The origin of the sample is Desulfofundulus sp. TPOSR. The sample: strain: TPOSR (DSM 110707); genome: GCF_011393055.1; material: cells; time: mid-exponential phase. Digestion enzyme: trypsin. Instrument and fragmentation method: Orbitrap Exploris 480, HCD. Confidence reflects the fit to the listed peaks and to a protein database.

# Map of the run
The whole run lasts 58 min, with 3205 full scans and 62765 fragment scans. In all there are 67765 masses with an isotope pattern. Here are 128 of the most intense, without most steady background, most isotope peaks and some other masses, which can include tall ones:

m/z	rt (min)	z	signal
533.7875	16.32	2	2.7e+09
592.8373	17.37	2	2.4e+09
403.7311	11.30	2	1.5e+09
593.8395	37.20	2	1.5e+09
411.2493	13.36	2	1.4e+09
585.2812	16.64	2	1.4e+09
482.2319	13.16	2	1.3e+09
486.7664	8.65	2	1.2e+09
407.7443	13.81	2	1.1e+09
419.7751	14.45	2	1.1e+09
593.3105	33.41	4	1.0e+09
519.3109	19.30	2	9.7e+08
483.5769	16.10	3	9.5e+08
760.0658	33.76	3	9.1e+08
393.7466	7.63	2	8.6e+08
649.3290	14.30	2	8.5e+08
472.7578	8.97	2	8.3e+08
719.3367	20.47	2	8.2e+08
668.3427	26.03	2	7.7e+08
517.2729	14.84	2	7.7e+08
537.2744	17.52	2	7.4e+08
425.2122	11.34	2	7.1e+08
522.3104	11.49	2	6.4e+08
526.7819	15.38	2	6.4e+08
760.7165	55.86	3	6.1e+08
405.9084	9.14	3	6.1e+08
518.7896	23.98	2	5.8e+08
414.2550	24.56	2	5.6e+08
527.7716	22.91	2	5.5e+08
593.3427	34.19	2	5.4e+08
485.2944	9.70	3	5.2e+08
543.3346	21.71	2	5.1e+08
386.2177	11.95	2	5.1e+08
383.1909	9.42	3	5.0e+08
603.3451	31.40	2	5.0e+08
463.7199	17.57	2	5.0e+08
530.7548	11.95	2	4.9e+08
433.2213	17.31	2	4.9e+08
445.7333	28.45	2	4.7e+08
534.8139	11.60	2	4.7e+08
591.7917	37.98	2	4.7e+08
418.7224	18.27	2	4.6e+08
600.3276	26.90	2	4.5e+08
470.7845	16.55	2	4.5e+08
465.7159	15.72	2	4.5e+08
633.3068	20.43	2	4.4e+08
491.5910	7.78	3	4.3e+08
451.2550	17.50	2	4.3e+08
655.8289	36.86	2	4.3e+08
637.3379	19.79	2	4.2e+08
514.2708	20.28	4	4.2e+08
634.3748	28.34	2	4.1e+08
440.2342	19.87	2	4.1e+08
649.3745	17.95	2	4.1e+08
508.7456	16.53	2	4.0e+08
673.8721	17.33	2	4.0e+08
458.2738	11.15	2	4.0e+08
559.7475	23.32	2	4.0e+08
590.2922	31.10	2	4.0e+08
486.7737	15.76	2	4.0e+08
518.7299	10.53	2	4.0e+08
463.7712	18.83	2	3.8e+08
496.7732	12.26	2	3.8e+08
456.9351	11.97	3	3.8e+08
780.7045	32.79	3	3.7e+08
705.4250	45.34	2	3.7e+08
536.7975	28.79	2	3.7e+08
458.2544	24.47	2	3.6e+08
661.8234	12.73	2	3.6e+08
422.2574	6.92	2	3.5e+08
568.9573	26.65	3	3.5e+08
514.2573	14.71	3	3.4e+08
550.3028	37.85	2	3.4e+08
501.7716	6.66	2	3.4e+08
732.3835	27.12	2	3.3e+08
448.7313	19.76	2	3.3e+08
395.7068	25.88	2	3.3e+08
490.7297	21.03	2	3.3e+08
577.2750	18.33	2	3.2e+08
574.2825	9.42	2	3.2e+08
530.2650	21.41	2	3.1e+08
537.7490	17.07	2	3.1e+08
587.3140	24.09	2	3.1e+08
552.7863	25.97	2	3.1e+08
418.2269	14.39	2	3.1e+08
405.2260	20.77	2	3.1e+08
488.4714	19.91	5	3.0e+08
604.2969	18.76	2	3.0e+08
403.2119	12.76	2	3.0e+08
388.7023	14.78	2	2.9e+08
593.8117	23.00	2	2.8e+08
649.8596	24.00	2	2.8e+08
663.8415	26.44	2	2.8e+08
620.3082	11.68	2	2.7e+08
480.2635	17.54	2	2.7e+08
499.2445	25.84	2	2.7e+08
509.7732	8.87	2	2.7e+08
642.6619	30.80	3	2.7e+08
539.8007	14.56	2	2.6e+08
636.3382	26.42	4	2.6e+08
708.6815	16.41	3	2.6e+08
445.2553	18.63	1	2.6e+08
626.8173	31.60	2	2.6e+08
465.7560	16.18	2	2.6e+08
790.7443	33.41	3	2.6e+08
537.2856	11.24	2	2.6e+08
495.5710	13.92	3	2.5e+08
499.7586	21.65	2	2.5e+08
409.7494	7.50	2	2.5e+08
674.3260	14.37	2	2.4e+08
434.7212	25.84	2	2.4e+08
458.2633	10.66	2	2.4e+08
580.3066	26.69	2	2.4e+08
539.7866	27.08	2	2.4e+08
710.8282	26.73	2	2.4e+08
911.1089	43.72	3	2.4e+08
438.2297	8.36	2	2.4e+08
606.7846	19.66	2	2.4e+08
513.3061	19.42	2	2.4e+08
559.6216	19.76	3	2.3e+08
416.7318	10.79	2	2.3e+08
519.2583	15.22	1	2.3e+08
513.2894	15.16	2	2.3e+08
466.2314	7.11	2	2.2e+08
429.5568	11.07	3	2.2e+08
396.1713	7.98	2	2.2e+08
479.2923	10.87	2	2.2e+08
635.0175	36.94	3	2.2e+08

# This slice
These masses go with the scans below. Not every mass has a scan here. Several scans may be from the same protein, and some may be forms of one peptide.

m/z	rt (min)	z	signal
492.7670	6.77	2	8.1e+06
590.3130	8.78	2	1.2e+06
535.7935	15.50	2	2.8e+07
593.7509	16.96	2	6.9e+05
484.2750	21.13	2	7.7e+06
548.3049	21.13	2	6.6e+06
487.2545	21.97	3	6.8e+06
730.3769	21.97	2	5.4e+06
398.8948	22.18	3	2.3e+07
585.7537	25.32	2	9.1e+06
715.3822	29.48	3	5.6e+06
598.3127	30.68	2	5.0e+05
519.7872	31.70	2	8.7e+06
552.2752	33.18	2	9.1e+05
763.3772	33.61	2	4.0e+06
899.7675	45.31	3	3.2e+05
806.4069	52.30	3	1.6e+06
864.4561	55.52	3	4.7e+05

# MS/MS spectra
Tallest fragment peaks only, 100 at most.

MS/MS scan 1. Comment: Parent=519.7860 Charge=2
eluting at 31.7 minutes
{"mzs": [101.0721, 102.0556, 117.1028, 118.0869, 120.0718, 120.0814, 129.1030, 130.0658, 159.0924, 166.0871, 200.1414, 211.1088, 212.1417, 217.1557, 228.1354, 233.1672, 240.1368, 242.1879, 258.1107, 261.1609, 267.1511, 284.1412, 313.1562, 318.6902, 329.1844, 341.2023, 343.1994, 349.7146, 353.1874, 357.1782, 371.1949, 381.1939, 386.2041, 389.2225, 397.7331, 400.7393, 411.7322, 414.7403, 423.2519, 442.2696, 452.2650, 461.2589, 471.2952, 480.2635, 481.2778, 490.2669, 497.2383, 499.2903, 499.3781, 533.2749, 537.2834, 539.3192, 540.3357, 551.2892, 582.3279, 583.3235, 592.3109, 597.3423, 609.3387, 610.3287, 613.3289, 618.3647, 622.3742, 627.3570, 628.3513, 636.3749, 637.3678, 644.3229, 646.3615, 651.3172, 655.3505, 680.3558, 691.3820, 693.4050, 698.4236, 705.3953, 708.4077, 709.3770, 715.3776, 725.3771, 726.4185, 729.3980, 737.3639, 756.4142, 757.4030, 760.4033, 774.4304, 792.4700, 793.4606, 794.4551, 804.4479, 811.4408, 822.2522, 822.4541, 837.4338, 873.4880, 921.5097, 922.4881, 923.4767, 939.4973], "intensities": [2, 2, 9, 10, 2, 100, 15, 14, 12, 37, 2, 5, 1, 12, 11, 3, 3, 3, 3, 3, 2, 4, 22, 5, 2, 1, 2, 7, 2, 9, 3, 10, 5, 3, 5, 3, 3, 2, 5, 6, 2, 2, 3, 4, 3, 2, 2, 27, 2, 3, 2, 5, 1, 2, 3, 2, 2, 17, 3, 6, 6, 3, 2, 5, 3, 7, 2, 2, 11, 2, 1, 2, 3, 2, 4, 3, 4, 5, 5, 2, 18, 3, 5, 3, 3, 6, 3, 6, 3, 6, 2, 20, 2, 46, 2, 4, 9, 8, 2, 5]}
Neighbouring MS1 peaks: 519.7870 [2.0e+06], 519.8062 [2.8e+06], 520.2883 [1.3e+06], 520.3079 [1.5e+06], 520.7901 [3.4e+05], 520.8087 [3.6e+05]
Possible identities:
1) VQKEGALFF (strong, 95%)
From: Putative adenylylsulfate reductase-associated electron transfer protein QmoB (SAMN02745219_03060, A0A1M6L585, Desulfofundulus thermosubterraneus)
Assignments: 120.0814 (imm F); 166.0871 (y1); 313.1562 (y2); 811.4408 (y7); 726.4185 (b7); 228.1354 (b2); 613.3289 (b6); 386.2041 (QKE internal); 939.4973 (y8); 211.1088 (b2-NH3); 873.4880 (b8); 698.4236 (a7); 708.4077 (b7-H2O); 371.1949 (EGAL internal); 258.1107 (EGA internal); 389.2225 (GALF internal); 101.0721 (imm Q); 102.0556 (imm E); 200.1414 (a2)

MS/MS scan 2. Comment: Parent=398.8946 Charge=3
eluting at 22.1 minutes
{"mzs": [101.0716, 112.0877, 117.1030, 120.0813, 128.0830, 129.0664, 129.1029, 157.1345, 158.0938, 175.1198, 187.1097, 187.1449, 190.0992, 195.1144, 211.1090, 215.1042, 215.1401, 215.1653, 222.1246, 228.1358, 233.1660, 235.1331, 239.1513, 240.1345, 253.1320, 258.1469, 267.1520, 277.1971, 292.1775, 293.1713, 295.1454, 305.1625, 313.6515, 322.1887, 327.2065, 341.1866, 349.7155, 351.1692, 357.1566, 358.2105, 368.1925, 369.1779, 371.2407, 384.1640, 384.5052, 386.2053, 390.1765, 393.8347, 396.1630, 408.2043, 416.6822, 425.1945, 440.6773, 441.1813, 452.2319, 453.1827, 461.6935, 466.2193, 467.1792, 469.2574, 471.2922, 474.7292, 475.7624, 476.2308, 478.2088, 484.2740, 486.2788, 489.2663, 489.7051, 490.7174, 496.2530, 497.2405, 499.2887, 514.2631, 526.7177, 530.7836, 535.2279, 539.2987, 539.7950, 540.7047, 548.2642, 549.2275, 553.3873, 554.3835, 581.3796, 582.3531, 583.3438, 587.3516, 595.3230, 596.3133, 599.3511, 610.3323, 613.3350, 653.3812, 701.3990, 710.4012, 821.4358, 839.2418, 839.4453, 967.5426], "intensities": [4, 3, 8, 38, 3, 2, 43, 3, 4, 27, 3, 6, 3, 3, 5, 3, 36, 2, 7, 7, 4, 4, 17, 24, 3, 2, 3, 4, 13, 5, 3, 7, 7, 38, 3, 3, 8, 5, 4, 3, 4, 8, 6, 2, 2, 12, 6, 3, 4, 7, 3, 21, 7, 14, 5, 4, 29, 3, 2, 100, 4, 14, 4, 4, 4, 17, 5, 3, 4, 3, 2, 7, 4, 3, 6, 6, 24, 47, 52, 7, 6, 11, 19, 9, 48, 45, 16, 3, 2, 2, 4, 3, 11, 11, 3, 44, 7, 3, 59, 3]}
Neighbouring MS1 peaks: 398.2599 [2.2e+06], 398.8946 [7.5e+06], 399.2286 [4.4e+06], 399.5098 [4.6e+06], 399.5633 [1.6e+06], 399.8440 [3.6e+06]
Against scan 1, the neutral mass is about 156.10 Da heavier. Recurring here: that scan's b2 and b6. Moved by the same mass: scan 1's y1 to 322.1887 (y2 here), y2 to 469.2574 (y3 here), y7 to 967.5426 (y8 here).
Possible identities:
1) VQKEGALFFR (very strong, 99%)
From: Putative adenylylsulfate reductase-associated electron transfer protein QmoB (SAMN02745219_03060, A0A1M6L585, Desulfofundulus thermosubterraneus)
Assignments: 469.2574 (y3); 839.4453 (y7); 539.7950 (y9-NH3^2); 539.2987 (y9-H2O^2); 710.4012 (y6); 120.0813 (imm F); 322.1887 (y2); 175.1198 (y1); 240.1345 (KE-H2O internal); 484.2740 (y8^2); 386.2053 (QKE internal); 613.3350 (b6); 653.3812 (y5); 305.1625 (y2-NH3); 821.4358 (y7-H2O); 228.1358 (b2); 211.1090 (b2-NH3); 452.2319 (y3-NH3); 235.1331 (y3^2); 368.1925 (QKE-H2O internal); 101.0716 (imm Q); 475.7624 (y8-NH3^2); 158.0938 (y1-NH3); 267.1520 (FF-CO internal); 112.0877 (imm R-NH3); 295.1454 (FF internal); 967.5426 (y8); 595.3230 (b6-H2O); 258.1469 (KE internal); 129.0664 (GA internal)

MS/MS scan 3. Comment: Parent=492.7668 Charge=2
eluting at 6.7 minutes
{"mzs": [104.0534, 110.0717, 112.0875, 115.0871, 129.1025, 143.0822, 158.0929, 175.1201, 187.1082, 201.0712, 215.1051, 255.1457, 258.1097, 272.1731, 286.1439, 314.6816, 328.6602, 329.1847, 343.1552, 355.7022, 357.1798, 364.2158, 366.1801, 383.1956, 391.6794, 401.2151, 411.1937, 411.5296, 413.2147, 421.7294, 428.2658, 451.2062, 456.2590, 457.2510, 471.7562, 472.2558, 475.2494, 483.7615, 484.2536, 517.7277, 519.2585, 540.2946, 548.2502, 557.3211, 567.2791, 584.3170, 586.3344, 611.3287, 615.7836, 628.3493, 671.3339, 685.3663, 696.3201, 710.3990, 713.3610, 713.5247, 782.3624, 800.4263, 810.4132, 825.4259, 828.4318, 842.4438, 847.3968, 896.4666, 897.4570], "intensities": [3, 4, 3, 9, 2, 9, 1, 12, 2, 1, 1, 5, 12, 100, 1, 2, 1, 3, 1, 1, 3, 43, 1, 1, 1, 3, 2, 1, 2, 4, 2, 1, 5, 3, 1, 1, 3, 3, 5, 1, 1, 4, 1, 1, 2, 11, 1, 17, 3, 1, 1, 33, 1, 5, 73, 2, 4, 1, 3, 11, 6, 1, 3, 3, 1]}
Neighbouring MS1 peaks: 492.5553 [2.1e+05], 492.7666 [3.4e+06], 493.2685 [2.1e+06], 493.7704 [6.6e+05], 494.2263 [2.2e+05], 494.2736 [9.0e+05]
Possible identities:
1) AADVAREPR (very strong, 99%)
From: Phosphomethylpyrimidine synthase (SAMN02745219_03344, A0A1M6M6L5, Desulfofundulus thermosubterraneus)
Assignments: 272.1731 (y2); 713.3610 (b7); 364.2158 (y6^2); 685.3663 (a7); 611.3287 (y5-NH3); 175.1201 (y1); 258.1097 (b3); 584.3170 (b6); 825.4259 (y7-NH3); 115.0871 (a2); 143.0822 (b2); 456.2590 (VARE internal); 710.3990 (y6-NH3); 484.2536 (prec-NH3^2); 255.1457 (y2-NH3); 540.2946 (y4-NH3); 421.7294 (y7^2); 401.2151 (y3); 810.4132 (b8); 457.2510 (y8^2); 112.0875 (imm R-NH3); 483.7615 (prec-H2O^2); 896.4666 (y8-NH3); 329.1847 (a4); 357.1798 (b4); 187.1082 (DV-CO internal); 314.6816 (y5^2); 413.2147 (y7-NH3^2); 628.3493 (y5); 355.7022 (y6-NH3^2); 557.3211 (y4); 215.1051 (DV internal); 158.0929 (y1-NH3); 842.4438 (y7)

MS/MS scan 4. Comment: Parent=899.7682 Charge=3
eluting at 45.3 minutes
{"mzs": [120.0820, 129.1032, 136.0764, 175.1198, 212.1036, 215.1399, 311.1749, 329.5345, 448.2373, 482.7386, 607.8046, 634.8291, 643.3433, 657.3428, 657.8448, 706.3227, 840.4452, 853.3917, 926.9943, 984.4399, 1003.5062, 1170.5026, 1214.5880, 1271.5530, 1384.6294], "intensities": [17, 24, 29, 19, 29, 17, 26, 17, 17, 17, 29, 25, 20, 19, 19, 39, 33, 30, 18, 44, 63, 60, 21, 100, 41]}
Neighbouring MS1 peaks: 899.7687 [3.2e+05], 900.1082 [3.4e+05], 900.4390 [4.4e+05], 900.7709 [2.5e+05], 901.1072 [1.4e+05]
Possible identities:
1) LSHLGFGQYPNVITGEMFEEMAAR (strong, 90%)
From: Putative adenylylsulfate reductase-associated electron transfer protein QmoB (SAMN02745219_03060, A0A1M6L585, Desulfofundulus thermosubterraneus)
Assignments: 1271.5530 (y11); 1003.5062 (b9); 1170.5026 (y10); 984.4399 (y8); 1384.6294 (y12); 706.3227 (y6); 840.4452 (b8); 853.3917 (y7); 136.0764 (imm Y); 212.1036 (PN internal); 607.8046 (b11^2); 311.1749 (PNV internal); 1214.5880 (b11); 657.8448 (b12^2 iso1); 175.1198 (y1); 657.3428 (b12^2); 120.0820 (imm F); 448.2373 (y4); 215.1399 (IT internal)

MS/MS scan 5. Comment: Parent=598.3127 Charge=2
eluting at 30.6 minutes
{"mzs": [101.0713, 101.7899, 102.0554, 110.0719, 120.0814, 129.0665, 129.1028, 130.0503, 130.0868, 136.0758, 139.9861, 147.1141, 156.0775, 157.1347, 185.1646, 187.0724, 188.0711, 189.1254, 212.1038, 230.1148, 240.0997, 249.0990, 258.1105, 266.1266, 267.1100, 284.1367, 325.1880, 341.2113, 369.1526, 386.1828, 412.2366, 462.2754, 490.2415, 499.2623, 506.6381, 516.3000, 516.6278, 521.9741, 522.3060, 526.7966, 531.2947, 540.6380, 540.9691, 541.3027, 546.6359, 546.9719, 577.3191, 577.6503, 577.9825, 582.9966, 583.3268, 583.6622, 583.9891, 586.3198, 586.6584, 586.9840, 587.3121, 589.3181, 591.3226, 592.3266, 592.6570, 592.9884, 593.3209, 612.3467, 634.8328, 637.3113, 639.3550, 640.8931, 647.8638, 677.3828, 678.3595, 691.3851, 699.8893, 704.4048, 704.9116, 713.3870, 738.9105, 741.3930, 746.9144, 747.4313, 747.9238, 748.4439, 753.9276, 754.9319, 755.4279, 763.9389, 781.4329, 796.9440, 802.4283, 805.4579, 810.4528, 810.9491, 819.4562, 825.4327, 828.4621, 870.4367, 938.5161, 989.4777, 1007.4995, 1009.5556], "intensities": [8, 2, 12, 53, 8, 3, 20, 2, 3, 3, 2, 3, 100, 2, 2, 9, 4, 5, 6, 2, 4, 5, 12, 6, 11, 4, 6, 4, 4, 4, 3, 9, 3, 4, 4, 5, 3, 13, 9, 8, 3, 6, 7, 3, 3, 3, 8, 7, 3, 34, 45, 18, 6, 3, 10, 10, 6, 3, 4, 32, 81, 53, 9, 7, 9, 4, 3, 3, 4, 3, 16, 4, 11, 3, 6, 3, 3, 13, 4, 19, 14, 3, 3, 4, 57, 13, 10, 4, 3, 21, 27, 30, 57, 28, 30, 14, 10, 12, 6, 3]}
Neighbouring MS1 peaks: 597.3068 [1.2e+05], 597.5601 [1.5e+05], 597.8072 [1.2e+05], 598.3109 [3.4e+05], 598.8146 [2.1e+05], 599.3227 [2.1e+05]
Possible identities:
1) EGALFFRGEVA (moderate, 70%)
2) another sequence or form (very weak, 30%)
From: Putative adenylylsulfate reductase-associated electron transfer protein QmoB (SAMN02745219_03060, A0A1M6L585, Desulfofundulus thermosubterraneus), if the peptide is right
Assignments: 825.4327 (y7); 678.3595 (y6); 102.0554 (a1); 258.1105 (b3); 989.4777 (b9-H2O); 938.5161 (y8); 187.0724 (b2); 120.0814 (imm F); 1007.4995 (b9); 189.1254 (y2); 240.0997 (b3-H2O); 589.3181 (prec-H2O^2); 1009.5556 (y9); 531.2947 (y5); 230.1148 (a3)

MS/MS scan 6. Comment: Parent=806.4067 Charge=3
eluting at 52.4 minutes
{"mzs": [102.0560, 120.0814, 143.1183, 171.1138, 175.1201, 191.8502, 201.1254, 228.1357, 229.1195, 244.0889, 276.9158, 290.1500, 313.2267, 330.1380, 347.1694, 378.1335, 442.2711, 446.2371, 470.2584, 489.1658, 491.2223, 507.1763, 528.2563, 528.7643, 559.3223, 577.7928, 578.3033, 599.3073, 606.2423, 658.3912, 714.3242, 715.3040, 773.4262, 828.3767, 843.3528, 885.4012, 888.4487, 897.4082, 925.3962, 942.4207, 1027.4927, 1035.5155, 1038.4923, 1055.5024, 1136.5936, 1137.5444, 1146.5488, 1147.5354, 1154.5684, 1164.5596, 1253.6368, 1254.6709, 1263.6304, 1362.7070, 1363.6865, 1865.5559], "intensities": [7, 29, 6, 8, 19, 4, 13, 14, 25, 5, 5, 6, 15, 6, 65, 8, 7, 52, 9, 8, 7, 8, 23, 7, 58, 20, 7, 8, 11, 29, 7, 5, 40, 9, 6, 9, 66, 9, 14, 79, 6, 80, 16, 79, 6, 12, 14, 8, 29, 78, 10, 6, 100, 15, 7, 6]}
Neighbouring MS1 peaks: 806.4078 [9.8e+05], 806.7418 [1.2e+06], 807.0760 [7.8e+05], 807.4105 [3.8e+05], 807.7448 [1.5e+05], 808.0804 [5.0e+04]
Possible identities:
1) VAGIEEDGGNLVVEFDDVLVGDR (very strong, 99%)
From: Putative adenylylsulfate reductase-associated electron transfer protein QmoB (SAMN02745219_03060, A0A1M6L585, Desulfofundulus thermosubterraneus)
Assignments: 1263.6304 (y11); 1035.5155 (y9); 1055.5024 (b11); 942.4207 (b10); 1164.5596 (y10); 888.4487 (y8); 347.1694 (y3); 559.3223 (y5); 446.2371 (y4); 773.4262 (y7); 658.3912 (y6); 120.0814 (imm F); 1154.5684 (b12); 229.1195 (VE internal); 175.1201 (y1); 1362.7070 (y12); 228.1357 (b3); 925.3962 (b10-NH3); 1146.5488 (y10-H2O); 201.1254 (VE-CO internal); 1137.5444 (b12-NH3); 1253.6368 (b13); 470.2584 (b5); 828.3767 (b9); 171.1138 (b2); 507.1763 (EFDD internal); 1147.5354 (y10-NH3); 599.3073 (b6); 378.1335 (FDD internal); 102.0560 (imm E); 442.2711 (a5); 290.1500 (y2); 143.1183 (a2); 330.1380 (y3-NH3)

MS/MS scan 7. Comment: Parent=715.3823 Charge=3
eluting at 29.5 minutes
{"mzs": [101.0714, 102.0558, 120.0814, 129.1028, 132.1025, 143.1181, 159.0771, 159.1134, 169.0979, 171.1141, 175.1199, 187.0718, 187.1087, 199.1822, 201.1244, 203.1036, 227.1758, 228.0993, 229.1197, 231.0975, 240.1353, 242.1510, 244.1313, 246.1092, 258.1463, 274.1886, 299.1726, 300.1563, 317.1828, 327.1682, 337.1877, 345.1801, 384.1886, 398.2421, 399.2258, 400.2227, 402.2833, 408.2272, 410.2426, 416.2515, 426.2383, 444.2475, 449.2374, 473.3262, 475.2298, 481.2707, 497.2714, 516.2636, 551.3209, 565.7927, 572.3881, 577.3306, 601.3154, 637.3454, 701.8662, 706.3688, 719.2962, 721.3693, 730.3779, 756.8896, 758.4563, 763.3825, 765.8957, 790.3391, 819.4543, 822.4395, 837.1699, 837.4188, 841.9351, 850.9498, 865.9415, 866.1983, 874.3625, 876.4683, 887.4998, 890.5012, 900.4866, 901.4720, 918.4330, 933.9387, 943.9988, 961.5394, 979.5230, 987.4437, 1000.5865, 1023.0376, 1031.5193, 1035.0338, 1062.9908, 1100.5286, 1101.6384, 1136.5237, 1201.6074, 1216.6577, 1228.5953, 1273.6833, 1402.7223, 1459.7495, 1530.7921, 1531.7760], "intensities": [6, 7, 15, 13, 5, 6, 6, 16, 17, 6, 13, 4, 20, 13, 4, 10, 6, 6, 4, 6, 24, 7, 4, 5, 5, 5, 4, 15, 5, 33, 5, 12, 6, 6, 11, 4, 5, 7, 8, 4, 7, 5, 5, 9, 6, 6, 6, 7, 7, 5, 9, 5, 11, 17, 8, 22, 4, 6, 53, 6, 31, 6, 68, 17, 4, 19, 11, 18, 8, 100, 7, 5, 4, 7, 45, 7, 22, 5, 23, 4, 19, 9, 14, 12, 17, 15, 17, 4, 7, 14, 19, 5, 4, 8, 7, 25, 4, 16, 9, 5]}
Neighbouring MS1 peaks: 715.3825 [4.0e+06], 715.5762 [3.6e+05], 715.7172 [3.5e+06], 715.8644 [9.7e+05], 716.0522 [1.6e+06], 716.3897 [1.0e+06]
Possible identities:
1) VSASVGLAGEGDTIEGEVAKVR (very strong, 99%)
From: Phosphomethylpyrimidine synthase (SAMN02745219_03344, A0A1M6M6L5, Desulfofundulus thermosubterraneus)
Assignments: 850.9498 (y17^2); 765.8957 (y15^2); 730.3779 (y14^2); 887.4998 (y8); 327.1682 (b4-H2O); 758.4563 (y7); 1273.6833 (y12); 240.1353 (b3-H2O); 900.4866 (y18^2); 187.1087 (b2); 1101.6384 (y10); 943.9988 (y19^2); 822.4395 (y16^2); 1000.5865 (y9); 637.3454 (y12^2); 169.0979 (b2-H2O); 159.1134 (a2); 1459.7495 (y14); 1023.0376 (y21^2); 300.1563 (IEG internal); 979.5230 (y20^2); 175.1199 (y1); 345.1801 (b4); 572.3881 (y5); 473.3262 (y4); 1530.7921 (y15); 701.8662 (y13^2); 1216.6577 (y11); 102.0558 (imm E); 551.3209 (y10^2); 426.2383 (b5-H2O); 242.1510 (GLA internal); 171.1141 (GL internal); 143.1181 (GL-CO internal); 721.3693 (y14-H2O^2); 756.8896 (y15-H2O^2); 228.0993 (SAS-H2O internal); 159.0771 (SA internal); 258.1463 (b3); 246.1092 (SAS internal); 444.2475 (b5); 402.2833 (y3); 317.1828 (a4); 274.1886 (y2); 229.1197 (EV internal); 299.1726 (GLAG internal); 416.2515 (a5); 1402.7223 (y13); 187.0718 (GE internal); 244.1313 (SVG internal); 201.1244 (EV-CO internal)

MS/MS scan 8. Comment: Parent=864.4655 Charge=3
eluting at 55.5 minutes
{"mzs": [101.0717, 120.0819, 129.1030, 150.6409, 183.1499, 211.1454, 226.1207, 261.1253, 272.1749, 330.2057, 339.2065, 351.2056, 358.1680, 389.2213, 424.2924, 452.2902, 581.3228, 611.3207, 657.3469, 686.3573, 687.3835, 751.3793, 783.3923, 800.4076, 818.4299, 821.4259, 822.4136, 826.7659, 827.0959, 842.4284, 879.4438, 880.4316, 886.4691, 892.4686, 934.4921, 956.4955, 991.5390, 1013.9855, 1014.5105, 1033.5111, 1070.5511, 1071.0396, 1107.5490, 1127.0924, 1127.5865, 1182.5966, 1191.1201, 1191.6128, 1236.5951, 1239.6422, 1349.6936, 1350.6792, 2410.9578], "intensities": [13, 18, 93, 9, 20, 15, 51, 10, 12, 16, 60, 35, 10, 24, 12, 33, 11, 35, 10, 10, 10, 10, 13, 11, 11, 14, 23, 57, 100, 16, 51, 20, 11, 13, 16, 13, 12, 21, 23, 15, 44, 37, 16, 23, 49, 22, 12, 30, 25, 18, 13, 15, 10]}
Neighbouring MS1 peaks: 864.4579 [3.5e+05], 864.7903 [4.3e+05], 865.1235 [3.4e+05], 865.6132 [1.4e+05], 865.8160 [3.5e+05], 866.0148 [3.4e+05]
Possible identities:
1) IPQIIAEFAEKLEEVGPNPYKGF at M+2 (strong, 90%)
From: a variant or close relative of Putative adenylylsulfate reductase-associated electron transfer protein QmoB (SAMN02745219_03060, A0A1M6L585, Desulfofundulus thermosubterraneus)
Assignments: 339.2065 (b3); 879.4438 (y8); 611.3207 (y5); 351.2056 (y3); 452.2902 (b4); 1236.5951 (y11); 389.2213 (PYK internal); 822.4136 (y7); 183.1499 (a2); 120.0819 (imm F); 1107.5490 (y10); 211.1454 (b2); 1349.6936 (y12); 101.0717 (imm Q); 424.2924 (a4)

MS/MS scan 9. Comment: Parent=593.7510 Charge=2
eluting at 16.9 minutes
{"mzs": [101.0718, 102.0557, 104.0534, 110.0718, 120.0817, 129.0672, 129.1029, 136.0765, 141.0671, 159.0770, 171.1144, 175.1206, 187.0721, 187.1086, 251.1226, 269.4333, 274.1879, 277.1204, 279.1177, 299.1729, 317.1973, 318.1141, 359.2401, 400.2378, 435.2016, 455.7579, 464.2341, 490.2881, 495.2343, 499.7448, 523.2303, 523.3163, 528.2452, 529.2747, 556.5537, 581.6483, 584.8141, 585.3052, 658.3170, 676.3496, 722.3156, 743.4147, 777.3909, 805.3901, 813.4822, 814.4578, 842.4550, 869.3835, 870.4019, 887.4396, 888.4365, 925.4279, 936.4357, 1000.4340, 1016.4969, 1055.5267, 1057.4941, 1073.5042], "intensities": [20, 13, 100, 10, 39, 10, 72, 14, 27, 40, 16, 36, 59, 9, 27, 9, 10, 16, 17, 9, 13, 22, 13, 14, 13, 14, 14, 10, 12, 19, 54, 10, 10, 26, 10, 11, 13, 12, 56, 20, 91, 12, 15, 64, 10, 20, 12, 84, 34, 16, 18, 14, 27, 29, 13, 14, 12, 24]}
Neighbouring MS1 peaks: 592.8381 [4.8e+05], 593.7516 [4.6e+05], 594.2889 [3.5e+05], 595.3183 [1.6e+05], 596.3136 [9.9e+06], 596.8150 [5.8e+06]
Possible identities:
1) GEMFEEM(+15.99)AAR (very strong, 99%)
From: Putative adenylylsulfate reductase-associated electron transfer protein QmoB (SAMN02745219_03060, A0A1M6L585, Desulfofundulus thermosubterraneus)
Assignments: 104.0534 (imm M); 722.3156 (y6); 869.3835 (y7); 805.3901 (y7-CH4SO); 187.0721 (b2); 658.3170 (y6-CH4SO); 159.0770 (a2); 120.0817 (imm F); 175.1206 (y1); 1000.4340 (y8); 936.4357 (y8-CH4SO); 529.2747 (y5-CH4SO); 318.1141 (b3); 464.2341 (y4); 102.0557 (imm E); 317.1973 (y3); 435.2016 (y7^2)

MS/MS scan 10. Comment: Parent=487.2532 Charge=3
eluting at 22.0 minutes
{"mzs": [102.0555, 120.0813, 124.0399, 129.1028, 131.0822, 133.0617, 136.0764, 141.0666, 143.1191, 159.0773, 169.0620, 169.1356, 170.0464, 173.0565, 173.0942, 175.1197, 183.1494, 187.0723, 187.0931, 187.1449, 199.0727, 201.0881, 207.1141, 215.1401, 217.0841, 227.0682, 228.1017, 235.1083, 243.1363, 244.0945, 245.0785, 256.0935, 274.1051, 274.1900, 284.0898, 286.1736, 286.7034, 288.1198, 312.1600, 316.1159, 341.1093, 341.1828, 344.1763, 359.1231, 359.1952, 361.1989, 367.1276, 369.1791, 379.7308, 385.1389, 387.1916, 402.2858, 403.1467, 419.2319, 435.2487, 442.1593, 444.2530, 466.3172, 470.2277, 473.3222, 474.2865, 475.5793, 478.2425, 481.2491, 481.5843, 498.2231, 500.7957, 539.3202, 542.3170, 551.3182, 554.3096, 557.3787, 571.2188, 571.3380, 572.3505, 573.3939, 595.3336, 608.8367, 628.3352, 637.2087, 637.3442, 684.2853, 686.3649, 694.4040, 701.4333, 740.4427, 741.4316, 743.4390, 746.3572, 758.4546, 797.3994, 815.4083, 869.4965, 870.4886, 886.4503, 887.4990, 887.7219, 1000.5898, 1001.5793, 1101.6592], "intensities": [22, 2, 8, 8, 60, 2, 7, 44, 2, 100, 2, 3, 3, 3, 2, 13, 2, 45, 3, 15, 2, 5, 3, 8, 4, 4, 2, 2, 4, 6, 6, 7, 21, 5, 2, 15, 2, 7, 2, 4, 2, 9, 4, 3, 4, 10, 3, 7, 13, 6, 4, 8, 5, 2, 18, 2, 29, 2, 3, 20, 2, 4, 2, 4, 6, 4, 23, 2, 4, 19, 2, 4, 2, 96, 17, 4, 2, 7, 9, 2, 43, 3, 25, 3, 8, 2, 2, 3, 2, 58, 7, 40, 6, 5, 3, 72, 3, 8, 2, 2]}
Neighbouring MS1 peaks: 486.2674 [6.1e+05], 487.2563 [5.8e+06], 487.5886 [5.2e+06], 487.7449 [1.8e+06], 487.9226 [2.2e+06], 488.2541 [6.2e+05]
Relative to scan 7, the neutral mass is about 684.39 Da lighter. The peaks in common include scan 7's y2, y3, y4, y7, y8, y9, y10^2 and y12^2.
Possible identities:
1) GEGDTIEGEVAKVR (very strong, 99%)
From: Phosphomethylpyrimidine synthase (SAMN02745219_03344, A0A1M6M6L5, Desulfofundulus thermosubterraneus)
Assignments: 159.0773 (a2); 887.4990 (y8); 758.4546 (y7); 187.0723 (b2); 637.3442 (y12^2); 444.2530 (y8^2); 500.7957 (y9^2); 102.0555 (imm E); 274.1051 (GDT internal); 473.3222 (y4); 551.3182 (y10^2); 435.2487 (y8-H2O^2); 187.1449 (TI-CO internal); 379.7308 (y7^2); 175.1197 (y1); 628.3352 (y12-H2O^2); 701.4333 (y6); 215.1401 (TI internal); 1000.5898 (y9); 402.2858 (y3); 608.8367 (y11^2); 256.0935 (GDT-H2O internal); 869.4965 (y8-H2O); 481.5843 (prec-H2O^3 iso1); 244.0945 (b3); 403.1467 (EGDT internal); 274.1900 (y2); 243.1363 (IE internal); 481.2491 (prec-H2O^3); 542.3170 (y10-H2O^2); 217.0841 (DT internal); 387.1916 (GDTI internal); 316.1159 (EGE internal); 359.1231 (b4); 173.0565 (GD internal); 684.2853 (b7-H2O); 199.0727 (DT-H2O internal); 741.4316 (y7-NH3); 169.0620 (b2-H2O); 341.1093 (b4-H2O); 442.1593 (b5-H2O); 740.4427 (y7-H2O)

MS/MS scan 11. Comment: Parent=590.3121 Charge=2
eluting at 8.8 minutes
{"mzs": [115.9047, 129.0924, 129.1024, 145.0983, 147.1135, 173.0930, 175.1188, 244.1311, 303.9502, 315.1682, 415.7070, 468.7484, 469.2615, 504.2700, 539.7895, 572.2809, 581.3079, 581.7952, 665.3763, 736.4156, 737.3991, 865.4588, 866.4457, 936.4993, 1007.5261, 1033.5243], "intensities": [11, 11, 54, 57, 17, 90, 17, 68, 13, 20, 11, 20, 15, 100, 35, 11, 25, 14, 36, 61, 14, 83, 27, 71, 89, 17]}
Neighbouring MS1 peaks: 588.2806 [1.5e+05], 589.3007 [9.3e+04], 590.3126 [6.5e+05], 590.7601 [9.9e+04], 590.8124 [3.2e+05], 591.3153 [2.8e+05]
Possible identities:
1) TAAAEAARAGYK (very strong, 99%)
From: a variant or close relative of Putative adenylylsulfate reductase-associated electron transfer protein QmoB (SAMN02745219_03060, A0A1M6L585, Desulfofundulus thermosubterraneus)
Assignments: 504.2700 (y10^2); 173.0930 (b2); 1007.5261 (y10); 865.4588 (y8); 936.4993 (y9); 244.1311 (b3); 736.4156 (y7); 145.0983 (a2); 129.1024 (y1-H2O); 665.3763 (y6); 539.7895 (y11^2); 581.3079 (prec-H2O^2); 315.1682 (b4); 468.7484 (y9^2); 147.1135 (y1); 581.7952 (prec-NH3^2)

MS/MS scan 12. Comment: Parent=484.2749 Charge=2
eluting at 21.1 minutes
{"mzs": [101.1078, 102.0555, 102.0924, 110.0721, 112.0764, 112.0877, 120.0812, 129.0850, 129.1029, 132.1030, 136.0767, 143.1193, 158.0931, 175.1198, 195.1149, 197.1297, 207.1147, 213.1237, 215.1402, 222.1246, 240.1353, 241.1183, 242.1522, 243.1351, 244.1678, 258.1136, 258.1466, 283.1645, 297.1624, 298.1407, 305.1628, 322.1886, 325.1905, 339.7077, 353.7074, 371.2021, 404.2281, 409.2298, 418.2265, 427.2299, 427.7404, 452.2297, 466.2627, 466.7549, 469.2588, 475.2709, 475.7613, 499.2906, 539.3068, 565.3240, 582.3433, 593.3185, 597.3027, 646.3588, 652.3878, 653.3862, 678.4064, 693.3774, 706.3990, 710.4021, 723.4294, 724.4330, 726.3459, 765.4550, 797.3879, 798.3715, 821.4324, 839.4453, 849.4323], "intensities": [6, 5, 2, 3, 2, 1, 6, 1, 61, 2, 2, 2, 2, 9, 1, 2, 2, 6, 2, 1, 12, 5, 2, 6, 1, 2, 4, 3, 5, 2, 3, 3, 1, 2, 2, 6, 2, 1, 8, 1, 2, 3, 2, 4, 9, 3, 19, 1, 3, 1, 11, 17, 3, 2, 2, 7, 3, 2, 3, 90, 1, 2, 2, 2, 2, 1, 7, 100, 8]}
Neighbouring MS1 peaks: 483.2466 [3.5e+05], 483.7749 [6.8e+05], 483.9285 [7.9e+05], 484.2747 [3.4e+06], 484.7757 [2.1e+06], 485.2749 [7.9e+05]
Against scan 2, this peptide measures about 227.13 Da lighter. Recurring here: that scan's y1, y2, y3, y5, y6 and y7.
Possible identities:
1) KEGALFFR (very strong, 99%)
From: Putative adenylylsulfate reductase-associated electron transfer protein QmoB (SAMN02745219_03060, A0A1M6L585, Desulfofundulus thermosubterraneus)
Assignments: 839.4453 (y7); 710.4021 (y6); 475.7613 (prec-NH3^2); 240.1353 (b2-H2O); 582.3433 (y4); 469.2588 (y3); 175.1198 (y1); 653.3862 (y5); 821.4324 (y7-H2O); 101.1078 (a1); 120.0812 (imm F); 241.1183 (b2-NH3); 102.0555 (imm E); 258.1466 (b2); 283.1645 (y4-NH3^2); 475.2709 (prec-H2O^2); 452.2297 (y3-NH3); 305.1628 (y2-NH3); 322.1886 (y2); 693.3774 (y6-NH3); 158.0931 (y1-NH3); 242.1522 (GAL internal); 646.3588 (b6); 298.1407 (b3-NH3); 112.0877 (imm R-NH3); 499.2906 (b5)

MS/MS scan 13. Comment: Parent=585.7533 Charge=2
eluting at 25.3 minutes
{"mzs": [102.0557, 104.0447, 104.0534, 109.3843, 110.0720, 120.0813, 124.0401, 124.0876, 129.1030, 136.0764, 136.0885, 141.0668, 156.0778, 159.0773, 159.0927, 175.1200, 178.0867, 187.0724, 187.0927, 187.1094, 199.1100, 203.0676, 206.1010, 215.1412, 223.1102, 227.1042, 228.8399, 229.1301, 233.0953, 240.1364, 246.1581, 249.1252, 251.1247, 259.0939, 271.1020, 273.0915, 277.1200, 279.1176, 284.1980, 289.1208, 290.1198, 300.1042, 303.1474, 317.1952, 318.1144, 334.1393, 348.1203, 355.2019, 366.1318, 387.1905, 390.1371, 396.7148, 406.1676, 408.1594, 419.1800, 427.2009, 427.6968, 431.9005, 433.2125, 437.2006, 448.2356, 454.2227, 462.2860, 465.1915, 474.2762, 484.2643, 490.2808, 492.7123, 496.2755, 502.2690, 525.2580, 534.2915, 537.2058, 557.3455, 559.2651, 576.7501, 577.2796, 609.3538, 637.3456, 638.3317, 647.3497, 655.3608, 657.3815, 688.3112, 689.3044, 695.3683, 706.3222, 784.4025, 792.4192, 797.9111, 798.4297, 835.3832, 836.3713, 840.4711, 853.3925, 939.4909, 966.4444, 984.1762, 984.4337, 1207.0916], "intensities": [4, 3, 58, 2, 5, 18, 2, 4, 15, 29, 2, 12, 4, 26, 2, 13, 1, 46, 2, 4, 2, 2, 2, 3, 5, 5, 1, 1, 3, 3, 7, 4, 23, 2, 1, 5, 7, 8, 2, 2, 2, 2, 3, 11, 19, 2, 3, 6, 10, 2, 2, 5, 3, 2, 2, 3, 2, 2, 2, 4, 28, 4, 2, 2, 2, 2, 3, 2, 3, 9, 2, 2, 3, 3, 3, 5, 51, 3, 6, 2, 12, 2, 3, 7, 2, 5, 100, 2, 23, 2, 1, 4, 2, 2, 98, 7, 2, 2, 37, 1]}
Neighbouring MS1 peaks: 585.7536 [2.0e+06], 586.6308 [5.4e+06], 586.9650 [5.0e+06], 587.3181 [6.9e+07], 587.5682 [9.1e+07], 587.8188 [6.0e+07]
Against scan 9, this peptide measures about 16.00 Da lighter. Recurring here: scan 9's b2, b3, y1 and y3. Moved by the same mass, divided by the ion's charge: scan 9's y4 to 448.2356, y6 to 706.3222, y7 to 853.3925, y7^2 to 427.2009, y8 to 984.4337.
Possible identities:
1) GEMFEEMAAR (very strong, 99%)
From: Putative adenylylsulfate reductase-associated electron transfer protein QmoB (SAMN02745219_03060, A0A1M6L585, Desulfofundulus thermosubterraneus)
Assignments: 706.3222 (y6); 853.3925 (y7); 104.0534 (imm M); 577.2796 (y5); 187.0724 (b2); 984.4337 (y8); 448.2356 (y4); 159.0773 (a2); 251.1247 (MF-CO internal); 318.1144 (b3); 120.0813 (imm F); 175.1200 (y1); 317.1952 (y3); 279.1176 (MF internal); 688.3112 (y6-H2O); 246.1581 (y2); 277.1200 (FE internal); 576.7501 (prec-H2O^2); 249.1252 (FE-CO internal); 102.0557 (imm E); 835.3832 (y7-H2O); 559.2651 (y5-H2O); 427.2009 (y7^2); 537.2058 (EMFE internal); 408.1594 (EMF internal); 390.1371 (EEM internal); 259.0939 (EE internal); 290.1198 (a3); 836.3713 (y7-NH3); 300.1042 (b3-H2O); 229.1301 (y2-NH3)

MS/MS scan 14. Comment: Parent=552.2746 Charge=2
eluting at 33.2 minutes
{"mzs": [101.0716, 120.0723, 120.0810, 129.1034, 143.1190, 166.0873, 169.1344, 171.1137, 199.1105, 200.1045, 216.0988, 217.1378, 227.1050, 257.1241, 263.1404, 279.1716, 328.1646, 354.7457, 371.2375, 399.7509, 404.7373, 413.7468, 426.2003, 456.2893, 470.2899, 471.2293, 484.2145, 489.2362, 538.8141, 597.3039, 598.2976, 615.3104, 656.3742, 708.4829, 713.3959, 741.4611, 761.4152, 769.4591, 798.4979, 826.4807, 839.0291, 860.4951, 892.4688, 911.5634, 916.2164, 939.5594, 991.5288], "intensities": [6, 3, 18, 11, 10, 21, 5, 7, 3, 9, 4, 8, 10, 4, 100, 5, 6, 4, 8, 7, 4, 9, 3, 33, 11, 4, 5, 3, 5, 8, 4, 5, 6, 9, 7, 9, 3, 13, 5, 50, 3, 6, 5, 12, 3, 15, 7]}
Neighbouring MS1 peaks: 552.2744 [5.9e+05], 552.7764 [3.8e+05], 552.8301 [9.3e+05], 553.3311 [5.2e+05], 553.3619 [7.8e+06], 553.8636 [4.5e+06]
Possible identities:
1) AQQSSLPEPF (very strong, 99%)
From: Putative adenylylsulfate reductase-associated electron transfer protein QmoB (SAMN02745219_03060, A0A1M6L585, Desulfofundulus thermosubterraneus)
Assignments: 263.1404 (y2); 166.0873 (y1); 120.0810 (imm F); 200.1045 (b2); 597.3039 (b6-H2O); 328.1646 (b3); 101.0716 (imm Q); 484.2145 (b5-H2O); 615.3104 (b6); 471.2293 (y4-H2O); 489.2362 (y4)

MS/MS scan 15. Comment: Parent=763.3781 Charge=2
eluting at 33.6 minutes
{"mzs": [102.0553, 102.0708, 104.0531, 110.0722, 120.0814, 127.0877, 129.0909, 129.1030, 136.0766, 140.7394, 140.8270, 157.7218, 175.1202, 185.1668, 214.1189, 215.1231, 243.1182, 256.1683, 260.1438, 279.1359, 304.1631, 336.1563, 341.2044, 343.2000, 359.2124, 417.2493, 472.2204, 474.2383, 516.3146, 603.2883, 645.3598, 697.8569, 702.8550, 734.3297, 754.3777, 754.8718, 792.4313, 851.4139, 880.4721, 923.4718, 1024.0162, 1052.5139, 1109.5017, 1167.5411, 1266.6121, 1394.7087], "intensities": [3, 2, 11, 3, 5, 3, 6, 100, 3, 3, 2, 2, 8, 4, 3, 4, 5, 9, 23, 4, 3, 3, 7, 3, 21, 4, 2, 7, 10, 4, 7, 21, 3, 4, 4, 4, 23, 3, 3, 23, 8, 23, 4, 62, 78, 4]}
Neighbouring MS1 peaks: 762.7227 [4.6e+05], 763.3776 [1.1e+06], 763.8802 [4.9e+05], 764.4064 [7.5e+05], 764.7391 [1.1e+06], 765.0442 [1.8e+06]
Possible identities:
1) MKVDEMFEVIER (very strong, 99%)
From: Phosphomethylpyrimidine synthase (SAMN02745219_03344, A0A1M6M6L5, Desulfofundulus thermosubterraneus)
Assignments: 1266.6121 (y10); 1167.5411 (y9); 1052.5139 (y8); 260.1438 (b2); 923.4718 (y7); 792.4313 (y6); 697.8569 (y11^2); 359.2124 (b3); 104.0531 (imm M); 516.3146 (y4); 175.1202 (y1); 645.3598 (y5); 341.2044 (b3-H2O); 474.2383 (b4); 120.0814 (imm F); 243.1182 (b2-NH3); 603.2883 (b5); 417.2493 (y3); 734.3297 (b6); 754.8718 (prec-NH3^2); 1394.7087 (y11); 754.3777 (prec-H2O^2); 1109.5017 (b9); 304.1631 (y2); 343.2000 (KVD internal); 102.0553 (imm E)

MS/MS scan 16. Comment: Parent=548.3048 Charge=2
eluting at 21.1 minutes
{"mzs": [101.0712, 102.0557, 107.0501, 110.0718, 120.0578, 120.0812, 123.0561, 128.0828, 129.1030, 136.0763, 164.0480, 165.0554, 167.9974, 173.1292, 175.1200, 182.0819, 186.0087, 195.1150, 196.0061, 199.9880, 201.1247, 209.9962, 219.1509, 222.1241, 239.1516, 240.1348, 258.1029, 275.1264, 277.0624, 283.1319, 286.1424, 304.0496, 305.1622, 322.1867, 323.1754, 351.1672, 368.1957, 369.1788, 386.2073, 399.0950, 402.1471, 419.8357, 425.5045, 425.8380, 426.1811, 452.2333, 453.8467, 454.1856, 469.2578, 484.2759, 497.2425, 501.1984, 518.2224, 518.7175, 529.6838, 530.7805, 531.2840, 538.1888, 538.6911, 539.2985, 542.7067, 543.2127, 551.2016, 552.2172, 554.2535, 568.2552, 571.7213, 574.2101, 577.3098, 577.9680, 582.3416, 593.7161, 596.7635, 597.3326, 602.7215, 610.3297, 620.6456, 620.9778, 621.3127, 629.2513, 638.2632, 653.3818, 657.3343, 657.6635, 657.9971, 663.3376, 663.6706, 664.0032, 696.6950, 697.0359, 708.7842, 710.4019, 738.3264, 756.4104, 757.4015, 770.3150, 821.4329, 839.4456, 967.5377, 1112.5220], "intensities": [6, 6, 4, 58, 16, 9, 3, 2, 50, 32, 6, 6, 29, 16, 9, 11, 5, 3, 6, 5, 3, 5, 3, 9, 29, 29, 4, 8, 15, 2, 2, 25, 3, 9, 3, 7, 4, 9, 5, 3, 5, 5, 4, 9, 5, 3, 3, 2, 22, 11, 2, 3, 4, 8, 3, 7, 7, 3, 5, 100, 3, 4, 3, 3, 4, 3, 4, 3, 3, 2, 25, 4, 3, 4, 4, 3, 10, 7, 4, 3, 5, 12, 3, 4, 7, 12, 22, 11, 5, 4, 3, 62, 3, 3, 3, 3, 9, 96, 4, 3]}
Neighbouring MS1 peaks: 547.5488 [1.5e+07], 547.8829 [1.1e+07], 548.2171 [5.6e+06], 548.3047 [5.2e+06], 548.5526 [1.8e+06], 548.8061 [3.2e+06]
Compared with scan 2, this peptide measures about 99.07 Da lighter. The peaks in common include scan 2's y1, y2, y3, y5, y6, y7, y8 and y8^2.
Possible identities:
1) QKEGALFFR (very strong, 99%)
From: Putative adenylylsulfate reductase-associated electron transfer protein QmoB (SAMN02745219_03060, A0A1M6L585, Desulfofundulus thermosubterraneus)
Assignments: 539.2985 (prec-H2O^2); 839.4456 (y7); 710.4019 (y6); 239.1516 (b2-H2O); 240.1348 (b2-NH3); 582.3416 (y4); 469.2578 (y3); 653.3818 (y5); 484.2759 (y8^2); 322.1867 (y2); 369.1788 (b3-NH3); 120.0812 (imm F); 175.1200 (y1); 821.4329 (y7-H2O); 101.0712 (a1); 102.0557 (imm E); 386.2073 (b3); 967.5377 (y8); 368.1957 (b3-H2O); 452.2333 (y3-NH3); 757.4015 (b7-NH3); 756.4104 (b7-H2O); 305.1622 (y2-NH3); 610.3297 (b6-NH3); 497.2425 (b5-NH3)

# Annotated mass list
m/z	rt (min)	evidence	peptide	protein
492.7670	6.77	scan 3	AADVAREPR	Phosphomethylpyrimidine synthase (A0A1M6M6L5)
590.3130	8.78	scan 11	TAAAEAARAGYK	a variant or close relative of Putative adenylylsulfate reductase-associated electron transfer protein QmoB (A0A1M6L585)
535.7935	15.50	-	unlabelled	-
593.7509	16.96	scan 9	GEMFEEM(+15.99)AAR	Putative adenylylsulfate reductase-associated electron transfer protein QmoB (A0A1M6L585)
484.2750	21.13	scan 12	KEGALFFR	Putative adenylylsulfate reductase-associated electron transfer protein QmoB (A0A1M6L585)
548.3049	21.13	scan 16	QKEGALFFR	Putative adenylylsulfate reductase-associated electron transfer protein QmoB (A0A1M6L585)
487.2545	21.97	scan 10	GEGDTIEGEVAKVR	Phosphomethylpyrimidine synthase (A0A1M6M6L5)
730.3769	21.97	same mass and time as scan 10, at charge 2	GEGDTIEGEVAKVR	Phosphomethylpyrimidine synthase (A0A1M6M6L5)
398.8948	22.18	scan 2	VQKEGALFFR	Putative adenylylsulfate reductase-associated electron transfer protein QmoB (A0A1M6L585)
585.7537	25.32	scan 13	GEMFEEMAAR	Putative adenylylsulfate reductase-associated electron transfer protein QmoB (A0A1M6L585)
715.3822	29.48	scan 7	VSASVGLAGEGDTIEGEVAKVR	Phosphomethylpyrimidine synthase (A0A1M6M6L5)
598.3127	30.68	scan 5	EGALFFRGEVA (uncertain)	Putative adenylylsulfate reductase-associated electron transfer protein QmoB (A0A1M6L585), if the peptide is right
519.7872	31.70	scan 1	VQKEGALFF	Putative adenylylsulfate reductase-associated electron transfer protein QmoB (A0A1M6L585)
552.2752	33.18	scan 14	AQQSSLPEPF	Putative adenylylsulfate reductase-associated electron transfer protein QmoB (A0A1M6L585)
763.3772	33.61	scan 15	MKVDEMFEVIER	Phosphomethylpyrimidine synthase (A0A1M6M6L5)
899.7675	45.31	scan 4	LSHLGFGQYPNVITGEMFEEMAAR	Putative adenylylsulfate reductase-associated electron transfer protein QmoB (A0A1M6L585)
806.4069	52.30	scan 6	VAGIEEDGGNLVVEFDDVLVGDR	Putative adenylylsulfate reductase-associated electron transfer protein QmoB (A0A1M6L585)
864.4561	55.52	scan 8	IPQIIAEFAEKLEEVGPNPYKGF at M+2	a variant or close relative of Putative adenylylsulfate reductase-associated electron transfer protein QmoB (A0A1M6L585)

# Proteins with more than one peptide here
- Scans 1, 2, 4, 6, 8, 9, 11, 12, 13, 14 and 16: 10 peptides of Putative adenylylsulfate reductase-associated electron transfer protein QmoB (SAMN02745219_03060, A0A1M6L585, Desulfofundulus thermosubterraneus) or of its close relatives. Scan 5 may belong here too.
- Scans 3, 7, 10 and 15: 4 peptides of Phosphomethylpyrimidine synthase (SAMN02745219_03344, A0A1M6M6L5, Desulfofundulus thermosubterraneus). These scans cover residues 64-85, 141-152 and 356-364 of its 432 residues.